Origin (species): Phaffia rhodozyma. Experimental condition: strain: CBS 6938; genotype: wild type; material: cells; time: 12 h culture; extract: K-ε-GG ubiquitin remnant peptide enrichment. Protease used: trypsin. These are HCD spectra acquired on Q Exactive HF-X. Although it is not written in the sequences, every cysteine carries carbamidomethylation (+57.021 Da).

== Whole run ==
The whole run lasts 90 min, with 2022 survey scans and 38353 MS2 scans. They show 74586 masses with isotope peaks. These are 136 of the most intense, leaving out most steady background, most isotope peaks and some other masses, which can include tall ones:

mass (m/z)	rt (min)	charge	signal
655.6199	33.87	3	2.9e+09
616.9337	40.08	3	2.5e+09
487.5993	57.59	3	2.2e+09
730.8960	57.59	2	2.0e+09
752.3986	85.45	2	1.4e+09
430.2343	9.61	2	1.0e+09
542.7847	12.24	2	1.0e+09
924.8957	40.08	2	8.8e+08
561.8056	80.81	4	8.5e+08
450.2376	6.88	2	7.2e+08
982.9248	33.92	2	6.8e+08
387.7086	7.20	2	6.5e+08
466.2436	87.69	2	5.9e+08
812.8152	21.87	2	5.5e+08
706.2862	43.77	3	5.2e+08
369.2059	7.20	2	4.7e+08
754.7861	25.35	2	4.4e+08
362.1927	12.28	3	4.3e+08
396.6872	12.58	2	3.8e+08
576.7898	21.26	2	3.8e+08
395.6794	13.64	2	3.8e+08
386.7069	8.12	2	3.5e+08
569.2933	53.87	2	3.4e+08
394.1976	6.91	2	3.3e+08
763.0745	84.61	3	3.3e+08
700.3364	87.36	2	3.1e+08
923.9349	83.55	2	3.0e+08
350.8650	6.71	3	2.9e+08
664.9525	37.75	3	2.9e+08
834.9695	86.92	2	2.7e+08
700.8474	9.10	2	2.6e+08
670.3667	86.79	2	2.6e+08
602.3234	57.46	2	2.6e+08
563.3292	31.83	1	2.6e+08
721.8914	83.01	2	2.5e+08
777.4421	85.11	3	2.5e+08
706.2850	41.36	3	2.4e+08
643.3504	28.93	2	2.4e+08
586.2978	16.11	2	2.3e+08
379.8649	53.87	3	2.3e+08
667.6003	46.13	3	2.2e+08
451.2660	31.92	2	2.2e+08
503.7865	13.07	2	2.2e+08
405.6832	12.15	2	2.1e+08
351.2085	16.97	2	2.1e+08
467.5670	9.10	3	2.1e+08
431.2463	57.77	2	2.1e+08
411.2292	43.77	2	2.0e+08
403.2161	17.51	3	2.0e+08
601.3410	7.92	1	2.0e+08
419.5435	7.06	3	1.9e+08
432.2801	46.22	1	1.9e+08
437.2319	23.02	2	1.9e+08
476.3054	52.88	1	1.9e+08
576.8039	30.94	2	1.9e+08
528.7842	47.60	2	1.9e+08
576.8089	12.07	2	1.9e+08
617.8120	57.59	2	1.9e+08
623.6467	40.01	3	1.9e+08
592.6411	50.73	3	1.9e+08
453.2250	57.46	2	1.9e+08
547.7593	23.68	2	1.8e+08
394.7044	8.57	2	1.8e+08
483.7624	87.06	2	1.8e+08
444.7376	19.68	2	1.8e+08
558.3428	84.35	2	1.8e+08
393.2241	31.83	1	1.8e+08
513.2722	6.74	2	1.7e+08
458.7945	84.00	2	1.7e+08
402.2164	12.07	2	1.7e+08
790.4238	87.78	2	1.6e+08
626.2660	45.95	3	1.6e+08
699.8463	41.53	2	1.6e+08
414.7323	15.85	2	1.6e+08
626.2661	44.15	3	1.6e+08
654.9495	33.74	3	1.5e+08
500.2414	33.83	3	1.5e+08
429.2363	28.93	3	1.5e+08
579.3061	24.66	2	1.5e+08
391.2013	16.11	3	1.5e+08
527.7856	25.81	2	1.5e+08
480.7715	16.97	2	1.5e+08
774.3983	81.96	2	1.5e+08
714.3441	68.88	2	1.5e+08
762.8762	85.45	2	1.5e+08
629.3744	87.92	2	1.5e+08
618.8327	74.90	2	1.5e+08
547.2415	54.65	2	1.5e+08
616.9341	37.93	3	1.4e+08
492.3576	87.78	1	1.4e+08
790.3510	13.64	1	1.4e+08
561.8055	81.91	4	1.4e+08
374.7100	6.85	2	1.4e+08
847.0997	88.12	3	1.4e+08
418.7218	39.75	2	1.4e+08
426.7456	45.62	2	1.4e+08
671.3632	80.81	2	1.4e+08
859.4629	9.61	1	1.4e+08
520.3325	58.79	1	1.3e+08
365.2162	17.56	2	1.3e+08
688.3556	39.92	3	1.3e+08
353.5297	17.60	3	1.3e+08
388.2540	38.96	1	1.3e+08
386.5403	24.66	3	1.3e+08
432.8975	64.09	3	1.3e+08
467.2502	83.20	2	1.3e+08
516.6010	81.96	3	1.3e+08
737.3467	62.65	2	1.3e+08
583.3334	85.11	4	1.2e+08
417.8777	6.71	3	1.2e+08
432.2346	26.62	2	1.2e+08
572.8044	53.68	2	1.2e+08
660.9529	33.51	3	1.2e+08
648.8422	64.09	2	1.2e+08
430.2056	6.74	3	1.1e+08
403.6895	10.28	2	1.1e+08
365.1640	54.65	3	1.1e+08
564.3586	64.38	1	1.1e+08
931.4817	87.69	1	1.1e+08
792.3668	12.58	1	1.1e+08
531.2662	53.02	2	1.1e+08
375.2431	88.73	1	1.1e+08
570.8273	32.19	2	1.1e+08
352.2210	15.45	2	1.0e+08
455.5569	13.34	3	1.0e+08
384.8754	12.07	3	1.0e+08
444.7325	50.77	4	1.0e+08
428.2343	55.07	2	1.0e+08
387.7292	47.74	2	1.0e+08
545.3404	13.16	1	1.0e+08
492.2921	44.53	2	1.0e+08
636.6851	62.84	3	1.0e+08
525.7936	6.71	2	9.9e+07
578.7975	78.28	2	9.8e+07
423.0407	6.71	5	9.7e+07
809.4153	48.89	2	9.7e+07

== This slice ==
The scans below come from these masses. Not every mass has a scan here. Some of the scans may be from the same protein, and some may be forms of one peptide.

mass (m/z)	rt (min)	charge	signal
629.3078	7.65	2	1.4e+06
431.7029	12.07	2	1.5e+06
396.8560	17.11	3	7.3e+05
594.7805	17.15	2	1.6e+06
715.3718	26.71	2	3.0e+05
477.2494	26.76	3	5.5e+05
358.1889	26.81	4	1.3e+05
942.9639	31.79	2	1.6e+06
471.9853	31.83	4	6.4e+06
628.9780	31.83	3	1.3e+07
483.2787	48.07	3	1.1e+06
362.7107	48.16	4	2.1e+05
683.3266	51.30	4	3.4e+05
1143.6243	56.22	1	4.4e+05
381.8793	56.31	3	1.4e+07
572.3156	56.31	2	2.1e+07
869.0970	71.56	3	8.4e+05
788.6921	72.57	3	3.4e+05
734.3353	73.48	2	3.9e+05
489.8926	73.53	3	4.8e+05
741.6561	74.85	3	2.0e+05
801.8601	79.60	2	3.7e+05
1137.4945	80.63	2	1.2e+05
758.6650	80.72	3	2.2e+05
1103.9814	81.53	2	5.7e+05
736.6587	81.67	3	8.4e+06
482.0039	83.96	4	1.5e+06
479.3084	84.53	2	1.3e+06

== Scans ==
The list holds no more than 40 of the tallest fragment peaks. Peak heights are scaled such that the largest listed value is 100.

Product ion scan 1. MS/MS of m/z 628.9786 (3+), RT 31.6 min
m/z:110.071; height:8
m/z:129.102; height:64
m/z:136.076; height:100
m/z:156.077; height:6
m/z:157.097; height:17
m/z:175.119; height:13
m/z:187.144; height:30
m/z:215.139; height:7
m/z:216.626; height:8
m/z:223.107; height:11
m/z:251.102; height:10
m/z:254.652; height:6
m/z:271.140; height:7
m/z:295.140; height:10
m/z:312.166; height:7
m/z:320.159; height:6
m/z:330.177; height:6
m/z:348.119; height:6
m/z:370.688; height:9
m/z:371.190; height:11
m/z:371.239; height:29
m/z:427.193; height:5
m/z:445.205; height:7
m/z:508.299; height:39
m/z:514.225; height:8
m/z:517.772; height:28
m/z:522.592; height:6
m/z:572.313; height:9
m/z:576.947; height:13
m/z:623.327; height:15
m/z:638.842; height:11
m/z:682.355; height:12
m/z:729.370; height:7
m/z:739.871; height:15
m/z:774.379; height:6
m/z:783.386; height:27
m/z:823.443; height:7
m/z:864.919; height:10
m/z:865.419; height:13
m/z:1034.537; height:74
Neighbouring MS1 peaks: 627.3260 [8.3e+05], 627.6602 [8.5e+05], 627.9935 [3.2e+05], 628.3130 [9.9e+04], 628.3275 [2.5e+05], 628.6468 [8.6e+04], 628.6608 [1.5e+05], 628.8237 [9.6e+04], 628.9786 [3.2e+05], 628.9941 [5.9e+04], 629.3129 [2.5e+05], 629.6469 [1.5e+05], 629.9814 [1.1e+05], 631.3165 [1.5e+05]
Fragment matches:
- 110.071: imm(H)
- 129.102: a(2)
- 136.076: imm(Y)
- 157.097: b(2)
- 175.119: y(1)
- 223.107: int YS-CO
- 251.102: int YS
- 254.652: y(4)++
- 312.166: y(5)++
- 320.159: b(3)
- 330.177: int SK[GG]
- 371.239: y(3)
- 427.193: int DSK[GG]-H2O
- 445.205: int DSK[GG]
- 508.299: y(4)
- 517.772: y(9)++
- 522.592: y(13)+++
- 576.947: y(14)+++
- 623.327: y(5)
- 638.842: y(10)++
- 682.355: y(11)++
- 739.871: y(12)++
- 774.379: y(13)-H2O++
- 783.386: y(13)++
- 823.443: y(7)
- 864.919: y(14)++
- 865.419: y(14)++ M+1
- 1034.537: y(9)
Suggested sequence: GVYSDSK[GG]PNSIDHPVR, probability 0.99
Protein: Purine-cytosine permease (A0A0F7SRS5, Phaffia rhodozyma)

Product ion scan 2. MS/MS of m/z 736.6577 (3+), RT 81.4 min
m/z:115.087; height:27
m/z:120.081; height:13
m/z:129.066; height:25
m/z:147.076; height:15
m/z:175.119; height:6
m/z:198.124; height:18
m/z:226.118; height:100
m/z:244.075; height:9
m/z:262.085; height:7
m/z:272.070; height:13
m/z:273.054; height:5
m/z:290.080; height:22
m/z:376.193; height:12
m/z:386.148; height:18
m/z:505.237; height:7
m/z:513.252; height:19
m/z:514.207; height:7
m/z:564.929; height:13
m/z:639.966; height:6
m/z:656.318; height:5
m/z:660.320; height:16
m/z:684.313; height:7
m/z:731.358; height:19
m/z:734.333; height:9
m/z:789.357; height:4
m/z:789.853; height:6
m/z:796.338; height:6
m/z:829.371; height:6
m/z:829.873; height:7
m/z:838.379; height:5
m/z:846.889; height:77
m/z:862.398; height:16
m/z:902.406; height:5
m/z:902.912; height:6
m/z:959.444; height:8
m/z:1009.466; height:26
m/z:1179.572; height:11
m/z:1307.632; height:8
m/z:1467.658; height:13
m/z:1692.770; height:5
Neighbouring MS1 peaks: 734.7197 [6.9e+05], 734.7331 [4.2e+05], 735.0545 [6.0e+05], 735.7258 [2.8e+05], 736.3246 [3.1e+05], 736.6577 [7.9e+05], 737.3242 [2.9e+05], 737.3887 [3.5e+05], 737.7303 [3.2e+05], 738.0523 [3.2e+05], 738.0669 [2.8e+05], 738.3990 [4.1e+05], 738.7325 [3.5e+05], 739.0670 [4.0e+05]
Fragment matches:
- 120.081: imm(F)
- 129.066: int GA
- 175.119: y(1)
- 198.124: int PQ-CO
- 226.118: int PQ
- 262.085: a(2)
- 272.070: b(2)-H2O
- 290.080: b(2)
- 376.193: y(3)
- 386.148: int CPQ
- 505.237: y(8)++
- 513.252: y(4)
- 514.207: int QPQC
- 639.966: y(17)+++
- 660.320: y(5)
- 731.358: y(6)
- 734.333: y(13)++
- 789.357: y(14)-H2O++
- 789.853: y(14)-NH3++
- 838.379: y(15)-NH3++
- 846.889: y(15)++
- 862.398: y(7)
- 902.406: y(16)-NH3++
- 902.912: y(16)-NH3++ M+1
- 959.444: y(17)++
- 1009.466: y(8)
- 1179.572: y(10)
- 1307.632: y(12)
- 1467.658: y(13)
- 1692.770: y(15)
Suggested sequence: ECPQPQCGAGIFMAFHSNR isolated at M+1, probability 0.99
Protein: Ubiquitin-40s ribosomal protein s31 fusion protein (A0A0F7SE89, Phaffia rhodozyma)

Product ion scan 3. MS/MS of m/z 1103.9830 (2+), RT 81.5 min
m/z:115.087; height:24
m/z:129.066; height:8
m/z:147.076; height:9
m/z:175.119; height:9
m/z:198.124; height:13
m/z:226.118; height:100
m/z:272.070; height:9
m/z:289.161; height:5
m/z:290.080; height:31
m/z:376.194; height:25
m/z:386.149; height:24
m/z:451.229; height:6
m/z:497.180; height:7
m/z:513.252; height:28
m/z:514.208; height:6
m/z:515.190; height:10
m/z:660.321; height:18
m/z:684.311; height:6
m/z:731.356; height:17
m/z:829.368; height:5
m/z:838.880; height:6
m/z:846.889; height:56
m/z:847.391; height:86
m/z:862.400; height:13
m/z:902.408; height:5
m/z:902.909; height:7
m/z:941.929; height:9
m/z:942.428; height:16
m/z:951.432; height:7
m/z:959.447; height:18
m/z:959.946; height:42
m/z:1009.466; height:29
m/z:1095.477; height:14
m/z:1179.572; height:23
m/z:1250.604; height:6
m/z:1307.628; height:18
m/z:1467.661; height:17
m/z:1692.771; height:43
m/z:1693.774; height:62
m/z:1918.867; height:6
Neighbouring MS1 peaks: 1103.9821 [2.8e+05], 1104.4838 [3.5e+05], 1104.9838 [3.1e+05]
Fragment matches:
- 129.066: int GA
- 175.119: y(1)
- 198.124: int PQ-CO
- 226.118: int PQ
- 272.070: b(2)-H2O
- 289.161: y(2)
- 290.080: b(2)
- 376.194: y(3)
- 386.149: int CPQ
- 451.229: int PQPQ
- 497.180: b(4)-H2O
- 513.252: y(4)
- 514.208: int QPQC
- 515.190: b(4)
- 660.321: y(5)
- 731.356: y(6)
- 846.889: y(15)++
- 847.391: y(15)++ M+1
- 862.400: y(7)
- 902.408: y(16)-NH3++
- 902.909: y(16)-NH3++ M+1
- 959.447: y(17)++
- 1009.466: y(8)
- 1095.477: precursor-NH3++
- 1179.572: y(10)
- 1250.604: y(11)
- 1307.628: y(12)
- 1467.661: y(13)
- 1692.771: y(15)
- 1693.774: y(15) M+1
Suggested sequence: ECPQPQCGAGIFMAFHSNR, probability 0.99
Protein: Ubiquitin-40s ribosomal protein s31 fusion protein (A0A0F7SE89, Phaffia rhodozyma)

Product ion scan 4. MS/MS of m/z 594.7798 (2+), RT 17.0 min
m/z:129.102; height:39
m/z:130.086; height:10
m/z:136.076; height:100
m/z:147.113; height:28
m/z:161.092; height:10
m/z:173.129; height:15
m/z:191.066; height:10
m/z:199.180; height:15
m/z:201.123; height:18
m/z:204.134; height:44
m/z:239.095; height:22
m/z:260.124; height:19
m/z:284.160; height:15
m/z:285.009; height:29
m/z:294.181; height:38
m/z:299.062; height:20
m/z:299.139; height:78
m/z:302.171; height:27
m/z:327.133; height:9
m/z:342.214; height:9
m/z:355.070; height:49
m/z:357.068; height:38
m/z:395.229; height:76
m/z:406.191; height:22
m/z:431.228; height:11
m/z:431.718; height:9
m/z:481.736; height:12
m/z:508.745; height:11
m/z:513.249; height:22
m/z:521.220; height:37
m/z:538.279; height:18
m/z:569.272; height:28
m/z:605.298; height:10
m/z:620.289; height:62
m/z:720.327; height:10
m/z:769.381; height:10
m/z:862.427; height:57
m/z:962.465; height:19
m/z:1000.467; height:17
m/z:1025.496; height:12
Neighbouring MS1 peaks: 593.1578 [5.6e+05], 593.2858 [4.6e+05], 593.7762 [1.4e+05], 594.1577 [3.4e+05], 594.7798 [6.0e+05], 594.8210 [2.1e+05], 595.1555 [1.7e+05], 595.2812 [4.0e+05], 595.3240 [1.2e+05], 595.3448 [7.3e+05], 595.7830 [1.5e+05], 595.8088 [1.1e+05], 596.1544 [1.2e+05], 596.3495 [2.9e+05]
Fragment matches:
- 129.102: y(1)-H2O
- 130.086: y(1)-NH3
- 136.076: imm(Y)
- 147.113: y(1)
- 204.134: y(2)
- 299.139: a(2)
- 327.133: b(2)
- 342.214: int K[GG]V
- 406.191: y(4)
- 431.718: y(7)++
- 513.249: y(8)++
- 521.220: y(5)
- 569.272: b(3)
- 620.289: y(6)
- 862.427: y(7)
- 1025.496: y(8)
Suggested sequence: YYK[GG]VDSDGK, probability 0.99
Protein: Ubiquitin-40s ribosomal protein s31 fusion protein (A0A0F7SE89, Phaffia rhodozyma)

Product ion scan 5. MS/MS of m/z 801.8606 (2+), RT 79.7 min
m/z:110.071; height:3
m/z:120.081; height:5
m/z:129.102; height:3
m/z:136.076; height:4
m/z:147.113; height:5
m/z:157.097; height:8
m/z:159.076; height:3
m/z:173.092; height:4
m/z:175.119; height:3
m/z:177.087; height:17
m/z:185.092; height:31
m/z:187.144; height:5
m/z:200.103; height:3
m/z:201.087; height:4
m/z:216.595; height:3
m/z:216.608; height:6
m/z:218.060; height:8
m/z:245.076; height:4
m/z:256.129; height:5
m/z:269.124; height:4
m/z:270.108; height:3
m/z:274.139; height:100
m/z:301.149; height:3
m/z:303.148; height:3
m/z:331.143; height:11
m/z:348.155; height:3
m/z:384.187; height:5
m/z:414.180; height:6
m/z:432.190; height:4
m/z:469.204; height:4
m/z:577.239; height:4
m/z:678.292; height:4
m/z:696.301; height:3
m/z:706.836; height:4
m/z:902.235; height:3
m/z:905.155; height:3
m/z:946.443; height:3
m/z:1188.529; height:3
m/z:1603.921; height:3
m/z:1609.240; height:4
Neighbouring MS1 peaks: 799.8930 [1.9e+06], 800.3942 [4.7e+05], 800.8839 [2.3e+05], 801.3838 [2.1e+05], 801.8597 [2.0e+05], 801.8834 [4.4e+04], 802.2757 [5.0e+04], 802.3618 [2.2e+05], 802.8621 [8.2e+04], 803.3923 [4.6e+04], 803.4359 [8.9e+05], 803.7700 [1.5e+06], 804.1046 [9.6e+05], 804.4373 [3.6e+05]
Fragment matches:
- 120.081: imm(F)
- 136.076: imm(Y)
- 157.097: int PS-CO
- 159.076: y(2)-H2O
- 173.092: int AE-CO
- 177.087: y(2)
- 185.092: int PS
- 201.087: int AE
- 218.060: b(2)
- 256.129: y(3)-H2O
- 274.139: y(3)
- 303.148: a(3)
- 331.143: b(3)
- 348.155: int FAE
- 384.187: y(4)-H2O
- 414.180: b(4)-H2O
- 432.190: b(4)
- 577.239: b(5)-H2O
- 678.292: b(6)-H2O
- 696.301: b(6)
Suggested sequence: CGLTYTFAEGTQPSA, probability 0.90
Protein: Ubiquitin-40s ribosomal protein s31 fusion protein (A0A0F7SE89, Phaffia rhodozyma)

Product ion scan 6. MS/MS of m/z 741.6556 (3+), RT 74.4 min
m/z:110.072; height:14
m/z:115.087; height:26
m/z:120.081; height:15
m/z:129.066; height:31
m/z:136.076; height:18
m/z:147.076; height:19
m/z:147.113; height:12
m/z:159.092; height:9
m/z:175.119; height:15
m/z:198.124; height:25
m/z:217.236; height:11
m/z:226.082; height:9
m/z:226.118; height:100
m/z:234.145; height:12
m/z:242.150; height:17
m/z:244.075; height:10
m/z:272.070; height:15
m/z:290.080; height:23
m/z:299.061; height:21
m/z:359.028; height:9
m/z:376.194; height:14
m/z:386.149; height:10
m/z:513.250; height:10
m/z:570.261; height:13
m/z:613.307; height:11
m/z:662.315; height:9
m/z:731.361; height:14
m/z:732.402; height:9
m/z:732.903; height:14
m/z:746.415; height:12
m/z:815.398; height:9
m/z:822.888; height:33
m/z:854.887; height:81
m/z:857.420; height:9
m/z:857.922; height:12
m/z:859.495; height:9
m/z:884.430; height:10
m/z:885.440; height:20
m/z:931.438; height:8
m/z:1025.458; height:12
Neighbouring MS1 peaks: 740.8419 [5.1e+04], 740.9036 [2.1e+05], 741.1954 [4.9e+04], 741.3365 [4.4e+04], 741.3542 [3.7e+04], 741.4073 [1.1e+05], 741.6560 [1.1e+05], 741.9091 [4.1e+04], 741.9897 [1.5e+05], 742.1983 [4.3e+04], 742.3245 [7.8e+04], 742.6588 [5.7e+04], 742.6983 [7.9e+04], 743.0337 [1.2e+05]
Relative to scan 3, the neutral mass is about 15.99 Da heavier. The peaks in common include that scan's b(2), y(1), y(3), y(4) and y(6). Moved by the same mass, divided by the ion's charge: scan 3's y(8) to 1025.458, y(15)++ to 854.887.
Fragment matches:
- 110.072: imm(H)
- 120.081: imm(F)
- 175.119: y(1)
- 242.150: int AGI
- 272.070: b(2)-H2O
- 290.080: b(2)
- 376.194: y(3)
- 386.149: int CPQ
- 513.250: y(4)
- 662.315: y(12)++
- 731.361: y(6)
- 822.888: y(15)-CH4SO++
- 854.887: y(15)++
- 1025.458: y(8)
Suggested sequence: ECPQPQCGAGIFM[Oxidation]AFHSNR, probability 0.90
Protein: Ubiquitin-40s ribosomal protein s31 fusion protein (A0A0F7SE89, Phaffia rhodozyma)

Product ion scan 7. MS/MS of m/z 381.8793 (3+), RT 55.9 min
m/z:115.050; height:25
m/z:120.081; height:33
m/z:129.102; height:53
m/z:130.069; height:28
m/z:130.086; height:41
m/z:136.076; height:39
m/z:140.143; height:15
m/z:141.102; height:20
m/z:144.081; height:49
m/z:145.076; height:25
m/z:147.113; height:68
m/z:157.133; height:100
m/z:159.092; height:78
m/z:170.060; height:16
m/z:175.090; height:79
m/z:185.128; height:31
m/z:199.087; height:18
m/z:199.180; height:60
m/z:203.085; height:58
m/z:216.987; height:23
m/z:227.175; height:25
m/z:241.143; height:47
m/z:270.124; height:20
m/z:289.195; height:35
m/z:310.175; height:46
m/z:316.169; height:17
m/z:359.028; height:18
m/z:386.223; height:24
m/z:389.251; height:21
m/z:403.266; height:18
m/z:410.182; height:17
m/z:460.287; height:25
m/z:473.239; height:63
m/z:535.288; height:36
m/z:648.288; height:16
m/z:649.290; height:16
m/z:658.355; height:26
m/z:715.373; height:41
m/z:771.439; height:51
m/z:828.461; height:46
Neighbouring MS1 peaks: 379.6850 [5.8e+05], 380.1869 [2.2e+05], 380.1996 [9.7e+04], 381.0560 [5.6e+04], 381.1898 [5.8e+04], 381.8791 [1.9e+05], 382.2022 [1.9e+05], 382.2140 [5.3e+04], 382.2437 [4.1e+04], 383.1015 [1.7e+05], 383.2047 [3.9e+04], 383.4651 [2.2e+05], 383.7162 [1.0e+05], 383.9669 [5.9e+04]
Fragment matches:
- 129.102: y(1)-H2O
- 130.086: y(1)-NH3
- 136.076: imm(Y)
- 147.113: y(1)
- 175.090: a(2)
- 203.085: b(2)
- 310.175: y(2)
- 316.169: b(3)
- 473.239: y(3)
- 715.373: y(4)
- 828.461: y(5)
Suggested sequence: MAILK[GG]YYK, probability 0.99
Protein: Ubiquitin-40s ribosomal protein s31 fusion protein (A0A0F7SE89, Phaffia rhodozyma)

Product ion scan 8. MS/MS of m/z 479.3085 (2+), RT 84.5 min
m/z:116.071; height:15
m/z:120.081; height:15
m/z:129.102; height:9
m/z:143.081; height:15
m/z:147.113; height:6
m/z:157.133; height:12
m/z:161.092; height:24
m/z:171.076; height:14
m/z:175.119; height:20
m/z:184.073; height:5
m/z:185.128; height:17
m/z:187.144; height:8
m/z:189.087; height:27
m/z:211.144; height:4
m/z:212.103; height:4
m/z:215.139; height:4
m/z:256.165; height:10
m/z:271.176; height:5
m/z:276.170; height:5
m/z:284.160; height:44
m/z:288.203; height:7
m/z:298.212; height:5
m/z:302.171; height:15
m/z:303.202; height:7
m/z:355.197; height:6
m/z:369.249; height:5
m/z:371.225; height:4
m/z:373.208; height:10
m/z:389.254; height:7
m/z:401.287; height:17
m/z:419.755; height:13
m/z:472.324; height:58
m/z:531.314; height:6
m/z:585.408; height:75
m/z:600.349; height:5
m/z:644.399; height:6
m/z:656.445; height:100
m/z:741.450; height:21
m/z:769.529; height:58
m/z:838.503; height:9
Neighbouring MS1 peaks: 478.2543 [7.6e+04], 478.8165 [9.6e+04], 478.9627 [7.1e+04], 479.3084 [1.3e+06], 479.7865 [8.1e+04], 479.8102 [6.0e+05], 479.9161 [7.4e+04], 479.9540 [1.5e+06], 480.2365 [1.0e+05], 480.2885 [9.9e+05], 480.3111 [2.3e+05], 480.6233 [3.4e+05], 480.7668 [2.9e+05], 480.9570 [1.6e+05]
Fragment matches:
- 157.133: int LA-CO
- 161.092: a(2)
- 171.076: b(2)-H2O
- 175.119: y(1)
- 185.128: int LA
- 187.144: int TL-CO
- 189.087: b(2)
- 215.139: int TL
- 256.165: int ALA
- 271.176: y(2)-NH3
- 284.160: b(3)-H2O
- 288.203: y(2)
- 298.212: int LAL
- 302.171: b(3)
- 355.197: b(4)-H2O
- 369.249: int LALA
- 373.208: b(4)
- 401.287: y(3)
- 472.324: y(4)
- 585.408: y(5)
- 656.445: y(6)
- 769.529: y(7)
Suggested sequence: STLALALLR, probability 0.99
Protein: Multidrug resistance-associated protein/mitoxantrone resistance protein, ABC superfamily (A0A0F7SQI2, Phaffia rhodozyma)

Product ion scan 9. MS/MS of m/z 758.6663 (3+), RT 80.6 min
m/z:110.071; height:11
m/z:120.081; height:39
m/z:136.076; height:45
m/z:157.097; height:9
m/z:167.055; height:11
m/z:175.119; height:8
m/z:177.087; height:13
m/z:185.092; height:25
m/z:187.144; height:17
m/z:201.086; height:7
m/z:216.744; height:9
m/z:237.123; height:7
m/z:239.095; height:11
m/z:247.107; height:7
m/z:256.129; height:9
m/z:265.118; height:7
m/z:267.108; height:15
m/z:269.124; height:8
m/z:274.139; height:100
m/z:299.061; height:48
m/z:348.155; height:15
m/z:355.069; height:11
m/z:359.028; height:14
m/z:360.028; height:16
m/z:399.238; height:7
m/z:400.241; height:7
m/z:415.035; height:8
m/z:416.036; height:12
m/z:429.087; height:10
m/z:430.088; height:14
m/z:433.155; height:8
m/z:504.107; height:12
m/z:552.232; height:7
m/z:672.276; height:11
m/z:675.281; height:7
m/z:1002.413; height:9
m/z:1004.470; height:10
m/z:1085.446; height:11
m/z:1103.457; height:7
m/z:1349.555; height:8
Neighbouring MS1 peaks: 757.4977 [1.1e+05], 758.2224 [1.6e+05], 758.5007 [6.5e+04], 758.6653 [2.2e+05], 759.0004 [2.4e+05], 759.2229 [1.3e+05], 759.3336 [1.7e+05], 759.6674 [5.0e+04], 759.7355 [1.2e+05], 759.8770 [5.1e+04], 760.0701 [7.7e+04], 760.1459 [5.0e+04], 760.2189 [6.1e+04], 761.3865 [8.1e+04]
Compared with scan 5, the neutral mass is about 671.27 Da heavier. Recurring here: scan 5's y(2) and y(3). Moved by the same mass: scan 5's b(3) to 1002.413 (b(8) here), b(4) to 1103.457 (b(9) here).
Fragment matches:
- 120.081: imm(F)
- 136.076: imm(Y)
- 177.087: y(2)
- 185.092: a(2)
- 201.086: int AE
- 237.123: int TY-CO
- 247.107: int TY-H2O
- 256.129: y(3)-H2O
- 265.118: int TY
- 274.139: y(3)
- 348.155: int FAE
- 552.232: b(9)++
- 672.276: b(5)
- 675.281: b(11)-H2O++
- 1002.413: b(8)
- 1085.446: b(9)-H2O
- 1103.457: b(9)
- 1349.555: b(11)-H2O
Suggested sequence: [Gln->pyro-Glu]-QTCGK[GG]CGLTYTFAEGTQPSA, probability 0.90
Protein: Ubiquitin-40s ribosomal protein s31 fusion protein (A0A0F7SE89, Phaffia rhodozyma)

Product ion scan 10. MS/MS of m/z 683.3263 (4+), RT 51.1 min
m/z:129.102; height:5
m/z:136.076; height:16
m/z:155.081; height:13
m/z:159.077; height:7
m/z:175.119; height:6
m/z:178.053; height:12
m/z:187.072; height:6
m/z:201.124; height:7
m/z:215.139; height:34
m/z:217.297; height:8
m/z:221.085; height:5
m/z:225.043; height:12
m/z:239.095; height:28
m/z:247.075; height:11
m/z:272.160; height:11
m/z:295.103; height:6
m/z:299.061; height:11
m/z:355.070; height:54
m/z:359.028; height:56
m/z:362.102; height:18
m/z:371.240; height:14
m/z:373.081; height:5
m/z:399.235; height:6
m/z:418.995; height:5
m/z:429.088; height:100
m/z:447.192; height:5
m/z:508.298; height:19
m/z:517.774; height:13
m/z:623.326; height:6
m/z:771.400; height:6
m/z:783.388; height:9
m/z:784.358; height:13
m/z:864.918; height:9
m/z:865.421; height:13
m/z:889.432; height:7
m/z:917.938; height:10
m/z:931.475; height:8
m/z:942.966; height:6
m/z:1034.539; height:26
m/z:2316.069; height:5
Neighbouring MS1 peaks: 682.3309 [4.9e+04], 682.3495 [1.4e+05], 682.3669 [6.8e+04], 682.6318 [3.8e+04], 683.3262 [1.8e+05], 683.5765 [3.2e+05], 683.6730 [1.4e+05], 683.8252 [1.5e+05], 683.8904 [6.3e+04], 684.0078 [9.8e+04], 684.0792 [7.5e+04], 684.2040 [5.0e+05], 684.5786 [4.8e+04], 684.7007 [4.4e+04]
Fragment matches:
- 136.076: imm(Y)
- 175.119: y(1)
- 247.075: b(2)
- 362.102: b(3)
- 371.240: y(3)
- 399.235: int K[GG]GV
- 508.298: y(4)
- 517.774: y(9)++
- 623.326: y(5)
- 783.388: y(13)++
- 864.918: y(14)++
- 865.421: y(14)++ M+1
- 942.966: y(16)++
- 1034.539: y(9)
Suggested sequence: MDDIEK[GG]GVYSDSK[GG]PNSIDHPVR, probability 0.35 or something unlisted, probability 0.65
Protein: Purine-cytosine permease (A0A0F7SRS5, Phaffia rhodozyma), if the peptide is right

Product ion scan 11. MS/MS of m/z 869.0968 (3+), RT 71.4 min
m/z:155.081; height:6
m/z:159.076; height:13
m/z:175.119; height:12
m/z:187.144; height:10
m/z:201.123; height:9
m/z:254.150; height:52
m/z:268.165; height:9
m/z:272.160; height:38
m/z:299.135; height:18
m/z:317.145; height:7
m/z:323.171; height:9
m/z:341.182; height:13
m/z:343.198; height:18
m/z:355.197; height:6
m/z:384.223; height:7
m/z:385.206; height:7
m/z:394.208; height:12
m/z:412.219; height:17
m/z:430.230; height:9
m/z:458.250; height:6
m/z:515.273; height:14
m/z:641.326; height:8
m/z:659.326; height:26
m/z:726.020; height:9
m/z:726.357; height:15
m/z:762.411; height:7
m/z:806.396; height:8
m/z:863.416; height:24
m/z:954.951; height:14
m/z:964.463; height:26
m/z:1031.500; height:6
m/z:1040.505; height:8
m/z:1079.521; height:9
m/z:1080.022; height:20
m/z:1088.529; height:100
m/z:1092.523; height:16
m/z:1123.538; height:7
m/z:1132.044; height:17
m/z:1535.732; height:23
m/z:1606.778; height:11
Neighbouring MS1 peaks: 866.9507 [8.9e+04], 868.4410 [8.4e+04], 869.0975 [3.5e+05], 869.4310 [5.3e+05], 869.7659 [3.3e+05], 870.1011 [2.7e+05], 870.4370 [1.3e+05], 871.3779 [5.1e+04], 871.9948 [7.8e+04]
Fragment matches:
- 155.081: int PG
- 159.076: b(2)
- 175.119: y(1)
- 201.123: int SI
- 254.150: b(3)-H2O
- 268.165: int PGL
- 272.160: b(3)
- 299.135: int GSGP
- 343.198: b(4)
- 355.197: int SPGL
- 412.219: b(5)-H2O
- 430.230: b(5)
- 458.250: y(3)
- 515.273: y(4)
- 659.326: y(6)
- 806.396: y(7)
- 863.416: y(8)
- 954.951: y(18)++
- 964.463: y(9)
- 1031.500: y(20)-NH3++
- 1079.521: y(21)-H2O++
- 1080.022: y(21)-NH3++
- 1088.529: y(21)++
- 1092.523: y(10)
- 1123.538: y(22)-NH3++
- 1132.044: y(22)++
- 1535.732: y(14)
- 1606.778: y(15)
Suggested sequence: ASIASPGLSTNAGGSK[GG]QTGFGSGPWR, probability 0.99
Protein: Predicted membrane protein (A0A0F7SMK0, Phaffia rhodozyma)

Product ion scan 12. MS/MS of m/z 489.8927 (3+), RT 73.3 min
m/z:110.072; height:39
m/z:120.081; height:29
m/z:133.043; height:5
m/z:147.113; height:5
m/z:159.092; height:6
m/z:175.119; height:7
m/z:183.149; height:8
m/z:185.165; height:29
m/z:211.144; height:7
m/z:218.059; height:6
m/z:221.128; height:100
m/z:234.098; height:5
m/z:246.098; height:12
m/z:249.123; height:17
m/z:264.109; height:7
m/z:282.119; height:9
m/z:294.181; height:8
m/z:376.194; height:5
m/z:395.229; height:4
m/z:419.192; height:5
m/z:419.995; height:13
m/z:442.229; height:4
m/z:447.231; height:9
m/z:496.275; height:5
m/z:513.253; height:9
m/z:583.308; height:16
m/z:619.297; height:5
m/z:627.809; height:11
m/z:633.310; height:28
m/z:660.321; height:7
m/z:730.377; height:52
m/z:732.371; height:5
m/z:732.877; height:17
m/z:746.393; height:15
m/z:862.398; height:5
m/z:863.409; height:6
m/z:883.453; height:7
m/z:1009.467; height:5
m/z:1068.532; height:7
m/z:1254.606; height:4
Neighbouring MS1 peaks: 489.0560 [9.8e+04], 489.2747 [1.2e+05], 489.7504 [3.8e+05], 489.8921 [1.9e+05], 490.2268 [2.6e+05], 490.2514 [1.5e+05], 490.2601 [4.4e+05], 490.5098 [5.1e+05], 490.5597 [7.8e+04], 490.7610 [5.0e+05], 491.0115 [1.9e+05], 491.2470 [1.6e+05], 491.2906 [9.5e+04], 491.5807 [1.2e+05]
Against scan 3, the neutral mass is about 739.30 Da lighter. Shared peaks include that scan's y(1), y(3), y(4), y(5), y(7) and y(8).
Fragment matches:
- 110.072: imm(H)
- 120.081: imm(F)
- 133.043: a(1)
- 175.119: y(1)
- 218.059: b(2)
- 376.194: y(3)
- 513.253: y(4)
- 660.321: y(5)
- 862.398: y(7)
- 1009.467: y(8)
Suggested sequence: CGAGIFMAFHSNR, probability 0.95
Protein: Ubiquitin-40s ribosomal protein s31 fusion protein (A0A0F7SE89, Phaffia rhodozyma)

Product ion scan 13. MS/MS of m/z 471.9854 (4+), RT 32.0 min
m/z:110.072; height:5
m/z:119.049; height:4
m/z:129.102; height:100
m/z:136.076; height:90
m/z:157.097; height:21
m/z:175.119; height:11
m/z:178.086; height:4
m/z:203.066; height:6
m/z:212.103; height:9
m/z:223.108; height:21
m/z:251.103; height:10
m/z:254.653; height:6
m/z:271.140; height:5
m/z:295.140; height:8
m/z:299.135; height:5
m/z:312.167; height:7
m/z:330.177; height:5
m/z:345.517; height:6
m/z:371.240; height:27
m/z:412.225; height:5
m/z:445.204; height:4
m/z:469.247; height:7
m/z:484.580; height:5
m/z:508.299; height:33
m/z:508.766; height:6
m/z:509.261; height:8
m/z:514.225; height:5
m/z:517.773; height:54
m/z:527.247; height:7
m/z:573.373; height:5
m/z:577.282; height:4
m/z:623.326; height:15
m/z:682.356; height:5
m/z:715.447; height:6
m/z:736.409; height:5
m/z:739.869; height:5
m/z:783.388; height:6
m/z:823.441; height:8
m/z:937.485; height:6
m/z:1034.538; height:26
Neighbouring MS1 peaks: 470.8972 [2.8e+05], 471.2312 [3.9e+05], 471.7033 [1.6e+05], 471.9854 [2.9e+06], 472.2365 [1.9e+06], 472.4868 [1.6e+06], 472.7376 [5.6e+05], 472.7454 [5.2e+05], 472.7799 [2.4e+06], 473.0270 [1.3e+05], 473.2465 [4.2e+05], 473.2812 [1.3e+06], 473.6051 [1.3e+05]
Same neutral mass as scan 1, in a different charge state and at about the same time. The peaks in common include scan 1's y(5), y(5)++, y(7), y(9), y(9)++, y(11)++, y(12)++ and y(13)++.
Fragment matches:
- 110.072: imm(H)
- 129.102: a(2)
- 136.076: imm(Y)
- 157.097: b(2)
- 175.119: y(1)
- 203.066: int SD
- 212.103: int PN
- 223.108: int YS-CO
- 251.103: int YS
- 254.653: y(4)++
- 299.135: int PNS
- 312.167: y(5)++
- 330.177: int SK[GG]
- 345.517: y(9)+++
- 371.240: y(3)
- 412.225: y(7)++
- 445.204: int DSK[GG]
- 469.247: y(8)++
- 508.299: y(4)
- 508.766: y(9)-H2O++
- 509.261: y(9)-NH3++
- 517.773: y(9)++
- 527.247: int PNSID
- 623.326: y(5)
- 682.356: y(11)++
- 736.409: y(6)
- 739.869: y(12)++
- 783.388: y(13)++
- 823.441: y(7)
- 937.485: y(8)
- 1034.538: y(9)
Suggested sequence: GVYSDSK[GG]PNSIDHPVR, probability 0.99
Protein: Purine-cytosine permease (A0A0F7SRS5, Phaffia rhodozyma)

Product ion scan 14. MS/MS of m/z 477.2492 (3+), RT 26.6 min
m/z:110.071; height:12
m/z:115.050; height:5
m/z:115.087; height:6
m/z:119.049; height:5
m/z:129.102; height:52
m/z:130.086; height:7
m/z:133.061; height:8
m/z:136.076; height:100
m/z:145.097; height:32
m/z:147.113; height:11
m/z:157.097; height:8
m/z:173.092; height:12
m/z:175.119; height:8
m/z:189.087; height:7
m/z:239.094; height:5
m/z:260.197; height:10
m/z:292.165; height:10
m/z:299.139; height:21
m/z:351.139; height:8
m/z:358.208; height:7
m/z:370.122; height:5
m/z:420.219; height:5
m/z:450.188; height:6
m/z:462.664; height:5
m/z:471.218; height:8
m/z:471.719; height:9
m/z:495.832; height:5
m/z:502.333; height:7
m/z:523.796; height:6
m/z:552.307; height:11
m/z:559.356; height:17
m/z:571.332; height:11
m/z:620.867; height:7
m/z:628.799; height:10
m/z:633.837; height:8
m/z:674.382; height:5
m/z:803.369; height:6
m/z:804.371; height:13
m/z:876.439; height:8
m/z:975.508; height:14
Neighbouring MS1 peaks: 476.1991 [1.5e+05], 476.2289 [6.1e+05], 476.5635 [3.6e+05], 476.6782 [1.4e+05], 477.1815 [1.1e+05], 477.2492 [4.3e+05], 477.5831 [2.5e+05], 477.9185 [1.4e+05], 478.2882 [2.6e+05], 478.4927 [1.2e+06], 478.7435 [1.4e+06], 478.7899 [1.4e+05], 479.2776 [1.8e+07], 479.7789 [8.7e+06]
Against scan 4, this peptide measures about 241.18 Da heavier. The peaks in common include that scan's y(1). Shifted by that mass, divided by the ion's charge: scan 4's y(7)++ to 552.307 (y(9)++ here), y(8)++ to 633.837 (y(10)++ here).
Fragment matches:
- 129.102: y(1)-H2O
- 130.086: y(1)-NH3
- 136.076: imm(Y)
- 147.113: y(1)
- 260.197: y(2)
- 292.165: int YK
- 299.139: a(2)
- 502.333: y(3)
- 552.307: y(9)++
- 559.356: y(4)
- 633.837: y(10)++
- 674.382: y(5)
- 876.439: y(7)
- 975.508: y(8)
Suggested sequence: YYKVDSDGK[GG]IK, probability 0.99
Protein: Ubiquitin-40s ribosomal protein s31 fusion protein (A0A0F7SE89, Phaffia rhodozyma)

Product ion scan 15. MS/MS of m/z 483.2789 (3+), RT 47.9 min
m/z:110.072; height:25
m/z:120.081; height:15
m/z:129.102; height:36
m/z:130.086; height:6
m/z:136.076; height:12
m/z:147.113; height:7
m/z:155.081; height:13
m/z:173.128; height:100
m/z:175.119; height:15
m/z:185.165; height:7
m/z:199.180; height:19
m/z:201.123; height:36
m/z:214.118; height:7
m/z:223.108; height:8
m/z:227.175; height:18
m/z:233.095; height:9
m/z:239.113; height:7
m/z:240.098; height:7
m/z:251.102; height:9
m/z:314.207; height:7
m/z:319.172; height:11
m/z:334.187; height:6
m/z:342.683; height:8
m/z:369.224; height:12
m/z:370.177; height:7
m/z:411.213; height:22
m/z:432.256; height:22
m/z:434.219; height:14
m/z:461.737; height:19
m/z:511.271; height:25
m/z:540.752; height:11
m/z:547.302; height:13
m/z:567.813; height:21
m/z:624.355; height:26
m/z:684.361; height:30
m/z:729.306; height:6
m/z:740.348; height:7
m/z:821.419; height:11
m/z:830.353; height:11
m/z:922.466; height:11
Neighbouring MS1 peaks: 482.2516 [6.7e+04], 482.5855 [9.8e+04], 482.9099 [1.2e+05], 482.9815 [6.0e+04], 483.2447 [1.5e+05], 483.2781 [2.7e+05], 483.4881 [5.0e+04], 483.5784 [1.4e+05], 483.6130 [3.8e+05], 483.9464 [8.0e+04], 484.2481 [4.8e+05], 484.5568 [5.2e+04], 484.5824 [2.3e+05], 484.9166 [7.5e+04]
Fragment matches:
- 110.072: imm(H)
- 173.128: a(2)
- 175.119: y(1)
- 199.180: int IL-CO
- 201.123: b(2)
- 227.175: int IL
- 239.113: int TH
- 314.207: b(3)
- 342.683: y(6)++
- 411.213: y(7)++
- 434.219: y(4)
- 461.737: y(8)++
- 511.271: y(9)++
- 547.302: y(5)
- 567.813: y(10)++
- 624.355: y(11)++
- 684.361: y(6)
- 821.419: y(7)
- 922.466: y(8)
Suggested sequence: TVILVTHHIGMAR, probability 0.99
Protein: Multidrug resistance-associated protein/mitoxantrone resistance protein, ABC superfamily (A0A0F7SQI2, Phaffia rhodozyma)

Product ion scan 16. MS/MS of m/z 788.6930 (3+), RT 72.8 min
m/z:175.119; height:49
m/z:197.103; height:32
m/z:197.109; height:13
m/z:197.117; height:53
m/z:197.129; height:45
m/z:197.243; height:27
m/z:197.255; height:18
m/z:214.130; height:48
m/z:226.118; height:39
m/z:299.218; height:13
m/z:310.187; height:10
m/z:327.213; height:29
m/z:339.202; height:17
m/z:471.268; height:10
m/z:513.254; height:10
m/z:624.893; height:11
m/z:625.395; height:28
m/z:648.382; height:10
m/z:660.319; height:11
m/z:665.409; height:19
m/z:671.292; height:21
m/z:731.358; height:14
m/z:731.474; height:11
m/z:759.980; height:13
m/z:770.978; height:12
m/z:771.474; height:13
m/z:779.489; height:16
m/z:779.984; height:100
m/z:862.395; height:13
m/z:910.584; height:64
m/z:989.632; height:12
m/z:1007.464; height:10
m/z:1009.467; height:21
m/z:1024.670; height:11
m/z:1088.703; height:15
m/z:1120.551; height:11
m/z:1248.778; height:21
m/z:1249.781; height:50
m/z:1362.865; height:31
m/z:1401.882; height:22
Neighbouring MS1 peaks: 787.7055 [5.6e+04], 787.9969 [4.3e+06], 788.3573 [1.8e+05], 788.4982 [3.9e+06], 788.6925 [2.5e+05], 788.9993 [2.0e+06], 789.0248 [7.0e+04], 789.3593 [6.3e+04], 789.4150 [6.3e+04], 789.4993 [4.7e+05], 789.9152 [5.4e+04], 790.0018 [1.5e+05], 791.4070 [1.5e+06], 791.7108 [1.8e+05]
Fragment matches:
- 175.119: y(1)
- 513.254: y(4)
- 660.319: y(5)
- 671.292: b(5)
- 731.358: y(6)
- 862.395: y(7)
- 1009.467: y(8)
Suggested sequence: RECPQPQCGAGIFMAFHSNR isolated at M+1, probability 0.90
Protein: Ubiquitin-40s ribosomal protein s31 fusion protein (A0A0F7SE89, Phaffia rhodozyma)

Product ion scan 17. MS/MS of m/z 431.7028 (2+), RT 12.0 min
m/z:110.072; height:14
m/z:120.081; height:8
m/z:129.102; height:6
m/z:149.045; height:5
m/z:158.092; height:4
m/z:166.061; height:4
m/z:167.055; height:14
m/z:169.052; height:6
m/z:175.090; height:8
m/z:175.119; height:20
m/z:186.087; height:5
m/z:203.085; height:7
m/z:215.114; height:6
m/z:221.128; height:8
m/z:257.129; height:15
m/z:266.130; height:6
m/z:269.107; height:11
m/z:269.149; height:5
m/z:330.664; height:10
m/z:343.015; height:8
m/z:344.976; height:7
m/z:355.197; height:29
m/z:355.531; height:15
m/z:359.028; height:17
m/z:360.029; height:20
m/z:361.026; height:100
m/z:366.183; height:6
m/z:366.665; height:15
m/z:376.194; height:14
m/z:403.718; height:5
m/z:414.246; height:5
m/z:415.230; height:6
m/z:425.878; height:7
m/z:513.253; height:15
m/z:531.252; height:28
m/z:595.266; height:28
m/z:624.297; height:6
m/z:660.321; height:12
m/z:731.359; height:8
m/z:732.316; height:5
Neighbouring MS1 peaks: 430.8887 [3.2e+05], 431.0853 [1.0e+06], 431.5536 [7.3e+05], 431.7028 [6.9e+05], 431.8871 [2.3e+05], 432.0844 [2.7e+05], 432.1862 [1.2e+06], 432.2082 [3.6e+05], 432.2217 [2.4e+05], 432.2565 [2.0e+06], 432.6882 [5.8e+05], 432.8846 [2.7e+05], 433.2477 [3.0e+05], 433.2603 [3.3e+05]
Against scan 12, the neutral mass is about 605.27 Da lighter. Shared peaks include that scan's y(1), y(3), y(4) and y(5).
Fragment matches:
- 110.072: imm(H)
- 120.081: imm(F)
- 158.092: y(1)-NH3
- 175.090: a(2)
- 175.119: y(1)
- 203.085: b(2)
- 257.129: y(4)++
- 330.664: y(5)++
- 366.183: y(6)++
- 376.194: y(3)
- 513.253: y(4)
- 660.321: y(5)
- 731.359: y(6)
Suggested sequence: MAFHSNR, probability 0.99
Protein: Ubiquitin-40s ribosomal protein s31 fusion protein (A0A0F7SE89, Phaffia rhodozyma)

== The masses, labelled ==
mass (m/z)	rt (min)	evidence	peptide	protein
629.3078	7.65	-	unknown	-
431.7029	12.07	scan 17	MAFHSNR	Ubiquitin-40s ribosomal protein s31 fusion protein (A0A0F7SE89)
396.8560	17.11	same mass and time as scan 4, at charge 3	YYK[GG]VDSDGK	Ubiquitin-40s ribosomal protein s31 fusion protein (A0A0F7SE89)
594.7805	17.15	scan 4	YYK[GG]VDSDGK	Ubiquitin-40s ribosomal protein s31 fusion protein (A0A0F7SE89)
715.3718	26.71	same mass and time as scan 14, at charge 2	YYKVDSDGK[GG]IK	Ubiquitin-40s ribosomal protein s31 fusion protein (A0A0F7SE89)
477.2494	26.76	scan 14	YYKVDSDGK[GG]IK	Ubiquitin-40s ribosomal protein s31 fusion protein (A0A0F7SE89)
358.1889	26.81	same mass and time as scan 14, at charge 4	YYKVDSDGK[GG]IK	Ubiquitin-40s ribosomal protein s31 fusion protein (A0A0F7SE89)
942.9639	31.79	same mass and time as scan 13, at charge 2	GVYSDSK[GG]PNSIDHPVR	Purine-cytosine permease (A0A0F7SRS5)
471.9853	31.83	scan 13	GVYSDSK[GG]PNSIDHPVR	Purine-cytosine permease (A0A0F7SRS5)
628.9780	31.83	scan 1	GVYSDSK[GG]PNSIDHPVR	Purine-cytosine permease (A0A0F7SRS5)
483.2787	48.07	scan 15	TVILVTHHIGMAR	Multidrug resistance-associated protein/mitoxantrone resistance protein, ABC superfamily (A0A0F7SQI2)
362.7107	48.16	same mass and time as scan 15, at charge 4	TVILVTHHIGMAR	Multidrug resistance-associated protein/mitoxantrone resistance protein, ABC superfamily (A0A0F7SQI2)
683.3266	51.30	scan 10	MDDIEK[GG]GVYSDSK[GG]PNSIDHPVR (only a guess)	Purine-cytosine permease (A0A0F7SRS5), if the peptide is right
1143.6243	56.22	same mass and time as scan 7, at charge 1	MAILK[GG]YYK	Ubiquitin-40s ribosomal protein s31 fusion protein (A0A0F7SE89)
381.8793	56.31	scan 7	MAILK[GG]YYK	Ubiquitin-40s ribosomal protein s31 fusion protein (A0A0F7SE89)
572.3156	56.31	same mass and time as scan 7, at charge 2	MAILK[GG]YYK	Ubiquitin-40s ribosomal protein s31 fusion protein (A0A0F7SE89)
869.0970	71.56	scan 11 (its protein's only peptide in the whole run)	ASIASPGLSTNAGGSK[GG]QTGFGSGPWR	Predicted membrane protein (A0A0F7SMK0) (rests on one peptide)
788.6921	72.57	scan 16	RECPQPQCGAGIFMAFHSNR isolated at M+1	Ubiquitin-40s ribosomal protein s31 fusion protein (A0A0F7SE89)
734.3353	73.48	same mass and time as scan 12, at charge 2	CGAGIFMAFHSNR	Ubiquitin-40s ribosomal protein s31 fusion protein (A0A0F7SE89)
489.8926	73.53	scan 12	CGAGIFMAFHSNR	Ubiquitin-40s ribosomal protein s31 fusion protein (A0A0F7SE89)
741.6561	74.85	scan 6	ECPQPQCGAGIFM[Oxidation]AFHSNR	Ubiquitin-40s ribosomal protein s31 fusion protein (A0A0F7SE89)
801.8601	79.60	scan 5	CGLTYTFAEGTQPSA	Ubiquitin-40s ribosomal protein s31 fusion protein (A0A0F7SE89)
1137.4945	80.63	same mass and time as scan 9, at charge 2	[Gln->pyro-Glu]-QTCGK[GG]CGLTYTFAEGTQPSA	Ubiquitin-40s ribosomal protein s31 fusion protein (A0A0F7SE89)
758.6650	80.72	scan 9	[Gln->pyro-Glu]-QTCGK[GG]CGLTYTFAEGTQPSA	Ubiquitin-40s ribosomal protein s31 fusion protein (A0A0F7SE89)
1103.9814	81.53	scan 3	ECPQPQCGAGIFMAFHSNR	Ubiquitin-40s ribosomal protein s31 fusion protein (A0A0F7SE89)
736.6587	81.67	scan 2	ECPQPQCGAGIFMAFHSNR isolated at M+1	Ubiquitin-40s ribosomal protein s31 fusion protein (A0A0F7SE89)
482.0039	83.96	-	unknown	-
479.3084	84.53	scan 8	STLALALLR	Multidrug resistance-associated protein/mitoxantrone resistance protein, ABC superfamily (A0A0F7SQI2)

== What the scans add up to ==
- Scans 2, 3, 4, 5, 6, 7, 9, 12, 14, 16 and 17: 9 peptides of Ubiquitin-40s ribosomal protein s31 fusion protein (A0A0F7SE89, Phaffia rhodozyma). These scans cover residues 111-126 and 130-169 of its 169 residues.
- Scans 8 and 15: 2 peptides of Multidrug resistance-associated protein/mitoxantrone resistance protein, ABC superfamily (A0A0F7SQI2, Phaffia rhodozyma). These scans cover residues 875-887 and 1340-1348 of its 1556 residues.